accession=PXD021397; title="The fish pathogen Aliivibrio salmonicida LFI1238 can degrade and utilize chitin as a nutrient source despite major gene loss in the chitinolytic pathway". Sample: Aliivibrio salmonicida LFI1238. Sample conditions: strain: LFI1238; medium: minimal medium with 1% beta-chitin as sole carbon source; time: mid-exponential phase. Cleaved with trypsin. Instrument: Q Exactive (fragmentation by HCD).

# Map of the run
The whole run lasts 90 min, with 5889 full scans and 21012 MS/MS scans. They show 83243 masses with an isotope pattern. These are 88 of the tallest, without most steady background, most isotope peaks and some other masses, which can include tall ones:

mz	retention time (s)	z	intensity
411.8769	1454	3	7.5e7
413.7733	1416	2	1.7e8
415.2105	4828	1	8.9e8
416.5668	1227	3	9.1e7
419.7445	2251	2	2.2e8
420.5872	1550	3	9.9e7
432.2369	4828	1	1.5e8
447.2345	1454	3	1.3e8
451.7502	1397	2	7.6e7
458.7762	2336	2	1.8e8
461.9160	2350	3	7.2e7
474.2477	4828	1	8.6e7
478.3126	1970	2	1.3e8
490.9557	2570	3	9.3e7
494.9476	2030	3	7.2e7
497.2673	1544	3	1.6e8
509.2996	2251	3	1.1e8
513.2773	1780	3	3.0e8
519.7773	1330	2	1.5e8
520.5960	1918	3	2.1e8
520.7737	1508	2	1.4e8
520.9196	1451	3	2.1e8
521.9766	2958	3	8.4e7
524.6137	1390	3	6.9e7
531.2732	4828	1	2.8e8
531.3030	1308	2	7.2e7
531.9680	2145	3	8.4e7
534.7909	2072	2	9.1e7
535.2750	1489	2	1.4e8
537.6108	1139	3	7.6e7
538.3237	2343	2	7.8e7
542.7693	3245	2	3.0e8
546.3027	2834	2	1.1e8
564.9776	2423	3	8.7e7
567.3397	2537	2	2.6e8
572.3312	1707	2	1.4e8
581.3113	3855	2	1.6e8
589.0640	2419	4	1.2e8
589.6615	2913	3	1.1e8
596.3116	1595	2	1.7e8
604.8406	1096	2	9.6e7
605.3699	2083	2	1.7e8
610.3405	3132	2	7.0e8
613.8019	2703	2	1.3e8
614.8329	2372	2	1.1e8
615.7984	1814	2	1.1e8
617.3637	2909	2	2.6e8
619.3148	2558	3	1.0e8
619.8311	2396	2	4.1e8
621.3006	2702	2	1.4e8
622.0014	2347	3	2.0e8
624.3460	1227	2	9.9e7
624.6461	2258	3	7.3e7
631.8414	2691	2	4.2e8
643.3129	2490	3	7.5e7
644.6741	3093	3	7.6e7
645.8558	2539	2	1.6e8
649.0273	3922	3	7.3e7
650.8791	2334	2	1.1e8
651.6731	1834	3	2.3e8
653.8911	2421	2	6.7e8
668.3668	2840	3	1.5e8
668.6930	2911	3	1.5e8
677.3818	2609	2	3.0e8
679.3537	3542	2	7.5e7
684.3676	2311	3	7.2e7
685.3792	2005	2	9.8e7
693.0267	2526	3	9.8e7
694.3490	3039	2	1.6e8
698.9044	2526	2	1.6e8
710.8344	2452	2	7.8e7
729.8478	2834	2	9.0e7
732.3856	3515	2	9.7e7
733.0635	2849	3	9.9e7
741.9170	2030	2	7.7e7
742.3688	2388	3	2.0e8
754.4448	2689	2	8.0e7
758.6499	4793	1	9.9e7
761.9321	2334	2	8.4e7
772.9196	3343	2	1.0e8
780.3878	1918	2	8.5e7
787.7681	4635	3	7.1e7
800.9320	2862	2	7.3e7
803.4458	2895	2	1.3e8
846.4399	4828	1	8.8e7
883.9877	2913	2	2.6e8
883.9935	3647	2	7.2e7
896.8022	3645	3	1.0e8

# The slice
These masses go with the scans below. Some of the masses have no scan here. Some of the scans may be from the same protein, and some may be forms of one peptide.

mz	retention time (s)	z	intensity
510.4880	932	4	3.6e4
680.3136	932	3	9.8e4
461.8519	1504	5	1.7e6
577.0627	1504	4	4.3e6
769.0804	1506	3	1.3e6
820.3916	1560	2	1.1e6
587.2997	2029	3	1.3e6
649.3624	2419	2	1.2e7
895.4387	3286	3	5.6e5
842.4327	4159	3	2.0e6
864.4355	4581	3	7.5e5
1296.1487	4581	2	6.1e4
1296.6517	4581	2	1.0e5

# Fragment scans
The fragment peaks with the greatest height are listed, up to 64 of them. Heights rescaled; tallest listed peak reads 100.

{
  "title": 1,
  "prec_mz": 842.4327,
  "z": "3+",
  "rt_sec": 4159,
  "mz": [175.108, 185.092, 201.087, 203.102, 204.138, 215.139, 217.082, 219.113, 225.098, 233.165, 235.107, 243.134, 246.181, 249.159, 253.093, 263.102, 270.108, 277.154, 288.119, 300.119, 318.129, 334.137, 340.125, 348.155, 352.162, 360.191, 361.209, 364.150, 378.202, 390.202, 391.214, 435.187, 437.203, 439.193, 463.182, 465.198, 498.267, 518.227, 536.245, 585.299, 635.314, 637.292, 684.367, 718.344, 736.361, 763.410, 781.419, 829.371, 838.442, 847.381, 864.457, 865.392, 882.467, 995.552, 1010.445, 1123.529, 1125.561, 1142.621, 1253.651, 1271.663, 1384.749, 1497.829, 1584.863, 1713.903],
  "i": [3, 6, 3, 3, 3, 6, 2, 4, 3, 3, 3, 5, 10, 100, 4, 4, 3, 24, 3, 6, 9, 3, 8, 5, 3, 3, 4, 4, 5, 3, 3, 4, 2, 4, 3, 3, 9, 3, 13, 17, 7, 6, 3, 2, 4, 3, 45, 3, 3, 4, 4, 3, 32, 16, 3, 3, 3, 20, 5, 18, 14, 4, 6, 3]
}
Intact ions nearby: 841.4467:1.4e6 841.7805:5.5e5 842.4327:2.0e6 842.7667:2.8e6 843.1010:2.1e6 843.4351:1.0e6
Identified fragments:
249.16	a2
781.42	y7
882.47	y8
277.15	b2
1142.62	y10
1271.66	y11
585.30	y5
995.55	y9
1384.75	y12
536.25	int PVSHD
246.18	y2
318.13	int TTD
498.27	y4
340.13	int SHD
635.31	int PVSHDV
300.12	int TTD-18
185.09	int TT-18
1584.86	y14
215.14	int IT
243.13	int LE
1253.65	y11-18
378.20	b3
348.16	int FAE
439.19	int VSHD
253.09	int HD
361.21	y3
1497.83	y13
263.10	int DF
435.19	int TDFA
864.46	y8-18
219.11	int FA
364.15	int TDF
201.09	int AE
235.11	int DF-28
391.21	y7(2+)
288.12	int AES
334.14	int DFA
763.41	y7-18
225.10	int SH
203.10	int TT
465.20	int TTDF
684.37	y6
390.20	int LEF
1713.90	y15
360.19	b3-18
1010.45	b9-18
463.18	int DFAE
270.11	int AES-18
1123.53	b10-18
352.16	int HDV
175.11	int TT-28
217.08	int TD
Peptide call: YITTDFAESLLEFITPVSHDVK
How sure: firm

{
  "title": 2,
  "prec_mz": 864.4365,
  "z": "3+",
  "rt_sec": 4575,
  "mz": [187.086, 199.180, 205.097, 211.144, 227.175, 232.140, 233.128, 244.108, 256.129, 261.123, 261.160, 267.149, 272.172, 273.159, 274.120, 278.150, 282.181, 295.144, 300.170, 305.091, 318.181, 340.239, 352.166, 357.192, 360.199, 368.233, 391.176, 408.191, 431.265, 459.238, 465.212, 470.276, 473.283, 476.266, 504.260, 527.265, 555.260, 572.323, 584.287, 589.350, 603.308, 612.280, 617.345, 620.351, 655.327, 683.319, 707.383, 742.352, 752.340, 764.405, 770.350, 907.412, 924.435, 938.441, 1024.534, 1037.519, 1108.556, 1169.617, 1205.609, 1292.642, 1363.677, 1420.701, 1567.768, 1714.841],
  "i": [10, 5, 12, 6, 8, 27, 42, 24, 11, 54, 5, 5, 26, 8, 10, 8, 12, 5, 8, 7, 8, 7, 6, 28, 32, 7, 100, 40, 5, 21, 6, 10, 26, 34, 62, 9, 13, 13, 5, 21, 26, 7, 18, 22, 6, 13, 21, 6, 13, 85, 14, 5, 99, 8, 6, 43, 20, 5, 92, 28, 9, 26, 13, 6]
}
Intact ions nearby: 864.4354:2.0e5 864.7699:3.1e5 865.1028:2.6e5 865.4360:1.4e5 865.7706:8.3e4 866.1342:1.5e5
Identified fragments:
391.18	b3
924.44	y8
1205.61	y11
764.41	y7
504.26	b4
261.12	int PY
1037.52	y9
233.13	int PY-28
408.19	int PYF
476.27	a4
360.20	y3
357.19	int GWL
1292.64	y12
232.14	y2
1420.70	y14
603.31	y11(2+)
473.28	y4
244.11	int GW
620.35	y5
707.38	y6
589.35	a5
1108.56	y10
617.35	b5
1567.77	y15
555.26	int PYFF
683.32	int PYFFGA
282.18	int PAL
205.10	b2
256.13	int ASP
187.09	b2-18
470.28	int GWLI
274.12	int LC(cam)
1363.68	y13
300.17	int WL
227.18	int LI
612.28	int PYFFG
305.09	int C(cam)GS
1024.53	b8
352.17	int FFG
1714.84	y16
211.14	int IP
907.41	y8-17
295.14	int FF
261.16	int FI
199.18	int LI-28
267.15	int FF-28
Peptide call: FGWLIPYFFGASPALC(cam)GSFIQGR
How sure: firm

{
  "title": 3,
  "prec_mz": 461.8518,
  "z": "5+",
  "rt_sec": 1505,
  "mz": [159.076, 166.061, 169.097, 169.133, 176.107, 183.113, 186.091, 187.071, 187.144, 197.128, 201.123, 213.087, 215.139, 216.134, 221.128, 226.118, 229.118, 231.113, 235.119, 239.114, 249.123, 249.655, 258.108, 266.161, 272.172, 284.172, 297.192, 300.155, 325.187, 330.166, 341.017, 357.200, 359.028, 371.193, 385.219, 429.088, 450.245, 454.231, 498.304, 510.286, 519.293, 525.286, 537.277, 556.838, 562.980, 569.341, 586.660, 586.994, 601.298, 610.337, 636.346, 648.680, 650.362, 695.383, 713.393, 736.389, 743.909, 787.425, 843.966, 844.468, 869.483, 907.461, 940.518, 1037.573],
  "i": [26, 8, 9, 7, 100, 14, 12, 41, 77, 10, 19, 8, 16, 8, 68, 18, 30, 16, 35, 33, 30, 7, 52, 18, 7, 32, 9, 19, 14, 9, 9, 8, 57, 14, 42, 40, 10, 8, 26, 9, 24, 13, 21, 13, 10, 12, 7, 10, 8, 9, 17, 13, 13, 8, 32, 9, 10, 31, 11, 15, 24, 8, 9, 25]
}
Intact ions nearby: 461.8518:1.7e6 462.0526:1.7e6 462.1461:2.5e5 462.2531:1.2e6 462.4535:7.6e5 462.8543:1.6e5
Identified fragments:
221.13	a2
258.11	int DAA
385.22	y3
284.17	y2
713.39	y7
787.43	y16(2+)
249.12	b2
498.30	y4
1037.57	y11
869.48	y9
519.29	y11(2+)
300.16	int LDA
266.16	y2-18
226.12	int PAG
636.35	y13(2+)
231.11	b2-18
844.47	y17(2+) isotope
371.19	int LDAA
325.19	int PAGV
648.68	y20(3+)
525.29	y16(3+)
569.34	y5
843.97	y17(2+)
586.99	y18(3+) isotope
562.98	y17(3+)
743.91	y15(2+)
450.25	int SKPH
610.34	y19(3+)
330.17	int TLD
940.52	y10
510.29	y11-18(2+)
601.30	b6-18
357.20	y7(2+)
695.38	y7-18
249.66	y4(2+)
586.66	y18(3+)
Peptide call: FTLDAALSSKPHPAGVGSALTHK
How sure: firm

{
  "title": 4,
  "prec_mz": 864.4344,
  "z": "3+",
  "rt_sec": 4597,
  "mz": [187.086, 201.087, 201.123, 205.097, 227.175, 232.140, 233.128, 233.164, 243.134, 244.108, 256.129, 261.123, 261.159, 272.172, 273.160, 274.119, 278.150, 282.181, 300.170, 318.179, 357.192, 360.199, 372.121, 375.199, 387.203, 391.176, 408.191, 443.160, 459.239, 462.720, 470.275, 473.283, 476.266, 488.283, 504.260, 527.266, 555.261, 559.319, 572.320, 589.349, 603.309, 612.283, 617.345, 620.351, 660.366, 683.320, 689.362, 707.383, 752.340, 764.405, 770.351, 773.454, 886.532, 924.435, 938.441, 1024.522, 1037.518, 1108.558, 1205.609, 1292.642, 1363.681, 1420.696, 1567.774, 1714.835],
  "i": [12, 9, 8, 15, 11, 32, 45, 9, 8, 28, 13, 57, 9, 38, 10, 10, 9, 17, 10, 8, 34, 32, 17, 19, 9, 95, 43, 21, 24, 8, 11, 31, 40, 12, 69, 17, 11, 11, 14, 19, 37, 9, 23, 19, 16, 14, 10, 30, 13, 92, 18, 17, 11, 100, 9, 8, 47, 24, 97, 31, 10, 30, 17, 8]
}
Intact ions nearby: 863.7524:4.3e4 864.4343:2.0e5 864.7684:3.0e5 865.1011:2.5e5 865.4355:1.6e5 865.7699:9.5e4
The same precursor as scan 2 and at about the same time. Recurring here: that scan's y10, y11, y11(2+), y12, y13, y14, y15 and y16.
Identified fragments:
924.44	y8
1205.61	y11
391.18	b3
764.41	y7
504.26	b4
261.12	int PY
1037.52	y9
233.13	int PY-28
408.19	int PYF
476.27	a4
603.31	y11(2+)
357.19	int GWL
360.20	y3
232.14	y2
473.28	y4
1292.64	y12
707.38	y6
1420.70	y14
244.11	int GW
1108.56	y10
617.35	b5
620.35	y5
589.35	a5
1567.77	y15
282.18	int PAL
205.10	b2
683.32	int PYFFGA
256.13	int ASP
187.09	b2-18
555.26	int PYFF
227.18	int LI
470.28	int GWLI
1363.68	y13
300.17	int WL
233.16	int FI-28
612.28	int PYFFG
261.16	int FI
462.72	y8(2+)
1024.52	b8
1714.84	y16
Peptide call: FGWLIPYFFGASPALC(cam)GSFIQGR
How sure: firm

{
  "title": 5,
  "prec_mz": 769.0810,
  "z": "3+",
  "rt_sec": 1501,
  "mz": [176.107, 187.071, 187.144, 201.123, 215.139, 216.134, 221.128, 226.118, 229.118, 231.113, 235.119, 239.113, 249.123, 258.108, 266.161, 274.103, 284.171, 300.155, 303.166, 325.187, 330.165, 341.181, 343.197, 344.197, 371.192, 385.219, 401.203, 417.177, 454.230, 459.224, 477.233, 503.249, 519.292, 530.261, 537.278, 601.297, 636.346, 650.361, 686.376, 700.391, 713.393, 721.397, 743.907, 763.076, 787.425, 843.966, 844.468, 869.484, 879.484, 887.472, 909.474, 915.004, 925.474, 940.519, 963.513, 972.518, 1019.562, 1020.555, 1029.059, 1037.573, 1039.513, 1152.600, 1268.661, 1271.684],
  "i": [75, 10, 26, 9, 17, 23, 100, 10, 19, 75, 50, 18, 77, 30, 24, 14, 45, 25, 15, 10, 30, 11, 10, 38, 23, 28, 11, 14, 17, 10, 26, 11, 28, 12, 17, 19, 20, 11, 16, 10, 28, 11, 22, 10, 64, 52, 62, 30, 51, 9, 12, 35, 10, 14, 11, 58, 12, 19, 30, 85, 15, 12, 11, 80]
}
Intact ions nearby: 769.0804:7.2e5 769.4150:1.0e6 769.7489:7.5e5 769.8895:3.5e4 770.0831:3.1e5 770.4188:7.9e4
Same neutral mass as scan 3, at another charge and at about the same time. Shared peaks include scan 3's y9, y10, y11, y11(2+), y13(2+), y15(2+), y16(2+) and y17(2+).
Identified fragments:
221.13	a2
1037.57	y11
1271.68	y13
249.12	b2
231.11	b2-18
787.43	y16(2+)
844.47	y17(2+) isotope
972.52	y20(2+)
843.97	y17(2+)
879.48	y18(2+)
235.12	int PH
284.17	y2
344.20	b3-18
915.00	y19(2+)
1029.06	y21(2+)
258.11	int DAA
869.48	y9
330.17	int TLD
385.22	y3
713.39	y7
519.29	y11(2+)
477.23	b4
187.14	int TL-28
300.16	int LDA
266.16	y2-18
371.19	int LDAA
216.13	int SK
743.91	y15(2+)
636.35	y13(2+)
229.12	int LD
601.30	b6-18
1020.56	y11-17
239.11	int TH
215.14	int TL
686.38	y21(3+)
303.17	int SSK
940.52	y10
1019.56	y11-18
530.26	b5-18
963.51	y20-18(2+)
1268.66	b12
401.20	int TLDA
187.07	int DA
325.19	int PAGV
763.08	precursor-18(3+)
226.12	int PAG
459.22	b4-18
700.39	y14(2+)
343.20	int AALS
201.12	int LS
Peptide call: FTLDAALSSKPHPAGVGSALTHK
How sure: firm

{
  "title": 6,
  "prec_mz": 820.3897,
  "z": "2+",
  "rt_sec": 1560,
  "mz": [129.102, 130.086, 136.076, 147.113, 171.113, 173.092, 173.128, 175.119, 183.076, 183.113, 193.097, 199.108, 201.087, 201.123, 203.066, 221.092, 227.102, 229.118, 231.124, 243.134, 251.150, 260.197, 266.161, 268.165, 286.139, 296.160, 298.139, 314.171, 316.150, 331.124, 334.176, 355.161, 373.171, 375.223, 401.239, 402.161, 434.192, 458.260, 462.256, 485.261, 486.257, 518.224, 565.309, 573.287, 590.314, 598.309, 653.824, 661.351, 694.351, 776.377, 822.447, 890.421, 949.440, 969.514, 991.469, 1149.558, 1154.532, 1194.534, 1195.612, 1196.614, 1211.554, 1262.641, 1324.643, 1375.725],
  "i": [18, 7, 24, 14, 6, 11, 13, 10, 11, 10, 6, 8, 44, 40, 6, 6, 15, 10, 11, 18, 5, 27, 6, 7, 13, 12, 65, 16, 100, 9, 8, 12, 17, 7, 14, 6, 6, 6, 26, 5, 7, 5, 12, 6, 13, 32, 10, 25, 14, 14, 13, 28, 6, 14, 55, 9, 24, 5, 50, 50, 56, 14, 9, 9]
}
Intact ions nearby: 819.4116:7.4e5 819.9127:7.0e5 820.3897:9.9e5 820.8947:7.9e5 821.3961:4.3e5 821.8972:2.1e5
Identified fragments:
316.15	b3
298.14	b3-18
1211.55	y11
991.47	y9
201.12	b2
890.42	y8
260.20	y2
462.26	y4
661.35	y6
136.08	imm. Y
1154.53	y10
129.10	y1-18
373.17	int SDLG
776.38	y7
147.11	y1
590.31	y5
286.14	int DLG
173.13	a2
183.11	b2-18
229.12	int DL
1324.64	y12
331.12	int TND
334.18	int LGY
375.22	y3
130.09	y1-17
486.26	b5
402.16	int TNDA
193.10	int GY-28
171.11	int LG
221.09	int GY
458.26	a5
203.07	int SD
573.29	y5-17
1194.53	y11-17
Peptide call: LSDLGYTNDAQSDLK
How sure: good
Probably co-isolated: EALEPEFKEYQVR (2+, m/z 819.41): y1 175.12, b2 201.09, b3 314.17, y4 565.31, y5 694.35, y6 822.45, y7 969.51, y9 1195.61

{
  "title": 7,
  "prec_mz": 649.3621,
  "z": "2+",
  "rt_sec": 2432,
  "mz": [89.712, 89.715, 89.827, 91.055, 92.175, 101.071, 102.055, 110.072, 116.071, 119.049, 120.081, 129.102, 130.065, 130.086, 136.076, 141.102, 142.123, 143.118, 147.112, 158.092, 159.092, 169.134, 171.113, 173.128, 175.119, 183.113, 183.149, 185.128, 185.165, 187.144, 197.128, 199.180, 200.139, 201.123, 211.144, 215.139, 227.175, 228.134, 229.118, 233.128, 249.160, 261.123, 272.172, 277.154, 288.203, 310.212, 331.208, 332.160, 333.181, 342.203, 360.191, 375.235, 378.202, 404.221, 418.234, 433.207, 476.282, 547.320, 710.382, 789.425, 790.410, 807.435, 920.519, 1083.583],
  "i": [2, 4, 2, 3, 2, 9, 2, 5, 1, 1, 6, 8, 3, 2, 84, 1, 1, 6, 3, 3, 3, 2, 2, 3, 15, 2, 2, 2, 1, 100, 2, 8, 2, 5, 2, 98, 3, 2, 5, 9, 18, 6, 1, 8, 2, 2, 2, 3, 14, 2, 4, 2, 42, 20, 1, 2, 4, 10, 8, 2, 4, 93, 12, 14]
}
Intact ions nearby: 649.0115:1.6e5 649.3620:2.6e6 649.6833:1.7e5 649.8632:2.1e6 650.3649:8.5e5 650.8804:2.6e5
Identified fragments:
187.14	a2
215.14	b2
807.44	y7
136.08	imm. Y
378.20	b3
404.22	y7(2+)
249.16	int LY-28
175.12	y1
1083.58	y9
920.52	y8
547.32	y5
233.13	int PY-28
277.15	int LY
710.38	y6
261.12	int PY
201.12	int SL
360.19	b3-18
790.41	y7-17
476.28	y4
332.16	int PYA
158.09	y1-17
173.13	int SL-28
789.43	y7-18
375.24	y3
433.21	int PYAT
197.13	b2-18
183.15	int LP-28
288.20	y2
211.14	int LP
183.11	int SL-18
Peptide call: TLYLPYATSLR
How sure: firm

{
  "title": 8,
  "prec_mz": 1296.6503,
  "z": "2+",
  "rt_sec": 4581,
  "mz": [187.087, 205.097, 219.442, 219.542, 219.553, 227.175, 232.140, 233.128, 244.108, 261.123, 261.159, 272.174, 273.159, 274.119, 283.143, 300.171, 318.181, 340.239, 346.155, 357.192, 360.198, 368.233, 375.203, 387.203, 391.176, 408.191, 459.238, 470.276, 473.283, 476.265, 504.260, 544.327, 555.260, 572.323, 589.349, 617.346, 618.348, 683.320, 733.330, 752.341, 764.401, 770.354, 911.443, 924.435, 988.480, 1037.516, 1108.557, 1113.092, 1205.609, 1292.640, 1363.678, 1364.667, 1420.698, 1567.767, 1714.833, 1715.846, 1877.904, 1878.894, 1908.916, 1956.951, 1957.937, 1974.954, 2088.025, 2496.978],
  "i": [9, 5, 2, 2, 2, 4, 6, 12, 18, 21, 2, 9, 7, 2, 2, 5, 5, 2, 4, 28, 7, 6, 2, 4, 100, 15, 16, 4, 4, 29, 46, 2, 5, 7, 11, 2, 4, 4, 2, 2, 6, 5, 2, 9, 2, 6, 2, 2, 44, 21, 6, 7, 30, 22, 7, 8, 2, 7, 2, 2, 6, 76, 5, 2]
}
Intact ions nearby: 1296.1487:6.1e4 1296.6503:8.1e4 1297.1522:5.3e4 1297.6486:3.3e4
Identified fragments:
391.18	b3
1974.95	y18
504.26	b4
1205.61	y11
1420.70	y14
476.27	a4
357.19	int GWL
1567.77	y15
1292.64	y12
261.12	int PY
244.11	int GW
408.19	int PYF
233.13	int PY-28
589.35	a5
272.17	int WL-28
187.09	b2-18
924.44	y8
1715.85	y16 isotope
1714.83	y16
1878.89	y17 isotope
360.20	y3
1363.68	y13
1037.52	y9
764.40	y7
1957.94	y18-17
232.14	y2
205.10	b2
300.17	int WL
555.26	int PYFF
2088.03	y19
618.35	b5 isotope
473.28	y4
470.28	int GWLI
227.18	int LI
683.32	int PYFFGA
1956.95	y18-18
261.16	int FI
1877.90	y17
617.35	b5
1108.56	y10
Peptide call: FGWLIPYFFGASPALC(cam)GSFIQGR with an M+1 precursor
How sure: firm

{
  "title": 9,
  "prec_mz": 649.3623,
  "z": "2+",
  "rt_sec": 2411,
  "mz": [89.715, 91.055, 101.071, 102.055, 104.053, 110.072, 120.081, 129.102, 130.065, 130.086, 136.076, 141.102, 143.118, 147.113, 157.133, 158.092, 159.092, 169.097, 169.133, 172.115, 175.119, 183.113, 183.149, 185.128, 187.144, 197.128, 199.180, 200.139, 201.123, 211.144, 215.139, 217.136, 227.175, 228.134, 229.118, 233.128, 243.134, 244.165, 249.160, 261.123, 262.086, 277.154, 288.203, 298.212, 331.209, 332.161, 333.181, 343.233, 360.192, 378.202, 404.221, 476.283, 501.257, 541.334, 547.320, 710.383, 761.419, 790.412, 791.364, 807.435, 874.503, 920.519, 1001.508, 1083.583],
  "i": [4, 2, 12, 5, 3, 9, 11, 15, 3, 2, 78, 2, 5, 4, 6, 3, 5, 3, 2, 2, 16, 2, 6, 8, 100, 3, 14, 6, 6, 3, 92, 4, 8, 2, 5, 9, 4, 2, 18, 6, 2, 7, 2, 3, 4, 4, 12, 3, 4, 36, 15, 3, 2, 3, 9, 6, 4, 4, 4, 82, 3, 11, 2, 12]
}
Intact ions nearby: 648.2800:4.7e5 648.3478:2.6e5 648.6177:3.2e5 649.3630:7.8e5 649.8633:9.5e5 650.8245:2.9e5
Same precursor as scan 7 and at about the same time. The peaks in common include that scan's y2, y4, y5, y6, y7, y7(2+), y8 and y9.
Identified fragments:
187.14	a2
215.14	b2
807.44	y7
136.08	imm. Y
378.20	b3
249.16	int LY-28
175.12	y1
404.22	y7(2+)
1083.58	y9
920.52	y8
233.13	int PY-28
547.32	y5
277.15	int LY
710.38	y6
261.12	int PY
183.15	int LP-28
201.12	int SL
790.41	y7-17
332.16	int PYA
360.19	b3-18
476.28	y4
197.13	b2-18
211.14	int LP
158.09	y1-17
288.20	y2
183.11	int SL-18
Peptide call: TLYLPYATSLR
How sure: firm

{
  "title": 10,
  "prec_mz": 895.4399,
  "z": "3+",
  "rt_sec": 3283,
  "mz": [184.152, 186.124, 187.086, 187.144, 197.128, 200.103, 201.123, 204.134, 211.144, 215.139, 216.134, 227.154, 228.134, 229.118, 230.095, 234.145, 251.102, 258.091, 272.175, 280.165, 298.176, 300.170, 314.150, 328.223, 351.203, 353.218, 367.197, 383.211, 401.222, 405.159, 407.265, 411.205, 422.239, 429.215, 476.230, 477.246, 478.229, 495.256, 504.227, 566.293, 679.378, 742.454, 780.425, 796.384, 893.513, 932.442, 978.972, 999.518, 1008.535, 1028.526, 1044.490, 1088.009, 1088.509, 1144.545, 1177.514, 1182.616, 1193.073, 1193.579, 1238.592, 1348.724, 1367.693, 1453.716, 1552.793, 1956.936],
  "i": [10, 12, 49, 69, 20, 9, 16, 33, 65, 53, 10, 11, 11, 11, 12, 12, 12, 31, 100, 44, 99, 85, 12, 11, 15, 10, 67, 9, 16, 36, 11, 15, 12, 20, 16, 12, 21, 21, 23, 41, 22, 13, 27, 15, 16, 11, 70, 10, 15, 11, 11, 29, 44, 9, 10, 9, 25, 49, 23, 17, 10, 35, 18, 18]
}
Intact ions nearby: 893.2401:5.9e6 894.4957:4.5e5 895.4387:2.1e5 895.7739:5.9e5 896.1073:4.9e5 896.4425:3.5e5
Identified fragments:
272.18	a2
298.18	int PLS
300.17	b2
978.97	y17(2+)
187.14	int IT-28
367.20	y3
211.14	int PL
215.14	int IT
1193.58	y21(2+) isotope
1088.51	y19(2+) isotope
280.17	int PLS-18
566.29	y5
405.16	int PC(cam)F
1453.72	y13
204.13	y2
258.09	int PC(cam)
1088.01	y19(2+)
780.43	y7
1193.07	y21(2+)
1238.59	y11
504.23	int PC(cam)FV
679.38	y6
478.23	y4-17
495.26	y4
197.13	int IT-18
429.22	int PLSM
1956.94	y17
1552.79	y14
201.12	int LS
893.51	y8
1008.54	y9
186.12	y2-18
477.25	y4-18
230.10	int PC(cam)-28
328.22	int ITL
1044.49	y18(2+)
229.12	int DI
216.13	int SK
1144.55	y20(2+)
200.10	int AQ
Peptide call: LWPLSMPC(cam)FVSKDDDITLAQYGK
How sure: firm

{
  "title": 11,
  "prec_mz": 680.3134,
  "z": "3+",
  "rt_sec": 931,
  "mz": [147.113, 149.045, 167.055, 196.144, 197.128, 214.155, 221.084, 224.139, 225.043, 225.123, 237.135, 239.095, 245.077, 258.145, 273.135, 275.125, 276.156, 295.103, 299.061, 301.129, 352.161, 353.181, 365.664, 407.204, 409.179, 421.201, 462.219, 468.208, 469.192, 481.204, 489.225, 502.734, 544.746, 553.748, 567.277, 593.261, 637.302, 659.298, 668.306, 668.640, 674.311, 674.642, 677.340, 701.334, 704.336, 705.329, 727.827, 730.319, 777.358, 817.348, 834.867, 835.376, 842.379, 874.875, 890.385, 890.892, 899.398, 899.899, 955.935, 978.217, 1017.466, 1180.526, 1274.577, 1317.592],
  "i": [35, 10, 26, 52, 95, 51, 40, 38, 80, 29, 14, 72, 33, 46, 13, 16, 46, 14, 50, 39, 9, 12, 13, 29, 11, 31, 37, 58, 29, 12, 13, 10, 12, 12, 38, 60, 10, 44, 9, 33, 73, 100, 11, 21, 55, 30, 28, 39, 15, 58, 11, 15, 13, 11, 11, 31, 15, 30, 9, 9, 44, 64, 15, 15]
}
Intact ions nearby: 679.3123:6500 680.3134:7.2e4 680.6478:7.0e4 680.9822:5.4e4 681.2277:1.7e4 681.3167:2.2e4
Identified fragments:
674.64	precursor-17(3+)
674.31	precursor-18(3+)
1180.53	y10
593.26	y5
817.35	y7
468.21	b4-18
704.34	b6-18
214.16	a2
258.15	y2-18
276.16	y2
1017.47	y9
659.30	y11(2+)
730.32	y6
301.13	int HY
567.28	b5-18
224.14	b2-18
462.22	y4
147.11	y1
245.08	int ED
890.89	y15-17(2+)
421.20	b7-18(2+)
899.90	y15(2+) isotope
705.33	b6-17
225.12	b2-17
469.19	b4-17
727.83	y12(2+)
275.13	int HH
777.36	y13(2+)
899.40	y15(2+)
1317.59	y11
835.38	y14(2+) isotope
237.14	int VH
365.66	y6(2+)
273.14	int HY-28
842.38	b7-17
553.75	b9-17(2+)
353.18	b3-18
481.20	int EDVH
890.39	y15-18(2+)
834.87	y14(2+)
409.18	y7(2+)
502.73	b8-18(2+)
352.16	int DVH
955.94	y16(2+)
Peptide call: QLEDVHHYTVSHMGEEK
How sure: firm

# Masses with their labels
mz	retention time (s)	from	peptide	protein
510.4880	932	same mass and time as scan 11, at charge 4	QLEDVHHYTVSHMGEEK	gshA
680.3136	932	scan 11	QLEDVHHYTVSHMGEEK	gshA
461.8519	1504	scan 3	FTLDAALSSKPHPAGVGSALTHK	gshA
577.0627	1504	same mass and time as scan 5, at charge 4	FTLDAALSSKPHPAGVGSALTHK	gshA
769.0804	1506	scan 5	FTLDAALSSKPHPAGVGSALTHK	gshA
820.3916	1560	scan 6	LSDLGYTNDAQSDLK	gshA
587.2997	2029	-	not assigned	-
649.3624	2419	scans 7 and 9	TLYLPYATSLR	gshA
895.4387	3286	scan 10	LWPLSMPC(cam)FVSKDDDITLAQYGK	gshA
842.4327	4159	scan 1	YITTDFAESLLEFITPVSHDVK	gshA
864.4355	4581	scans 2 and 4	FGWLIPYFFGASPALC(cam)GSFIQGR	gshA
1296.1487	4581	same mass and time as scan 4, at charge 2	FGWLIPYFFGASPALC(cam)GSFIQGR	gshA
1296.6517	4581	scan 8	FGWLIPYFFGASPALC(cam)GSFIQGR with an M+1 precursor	gshA

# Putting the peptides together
- Scans 1, 2, 3, 4, 5, 6, 7, 8, 9, 10 and 11: 7 peptides of Glutamate--cysteine ligase (gshA, B6EGB3). These scans cover residues 32-76, 81-120, 189-211 and 223-248 of its 521 residues.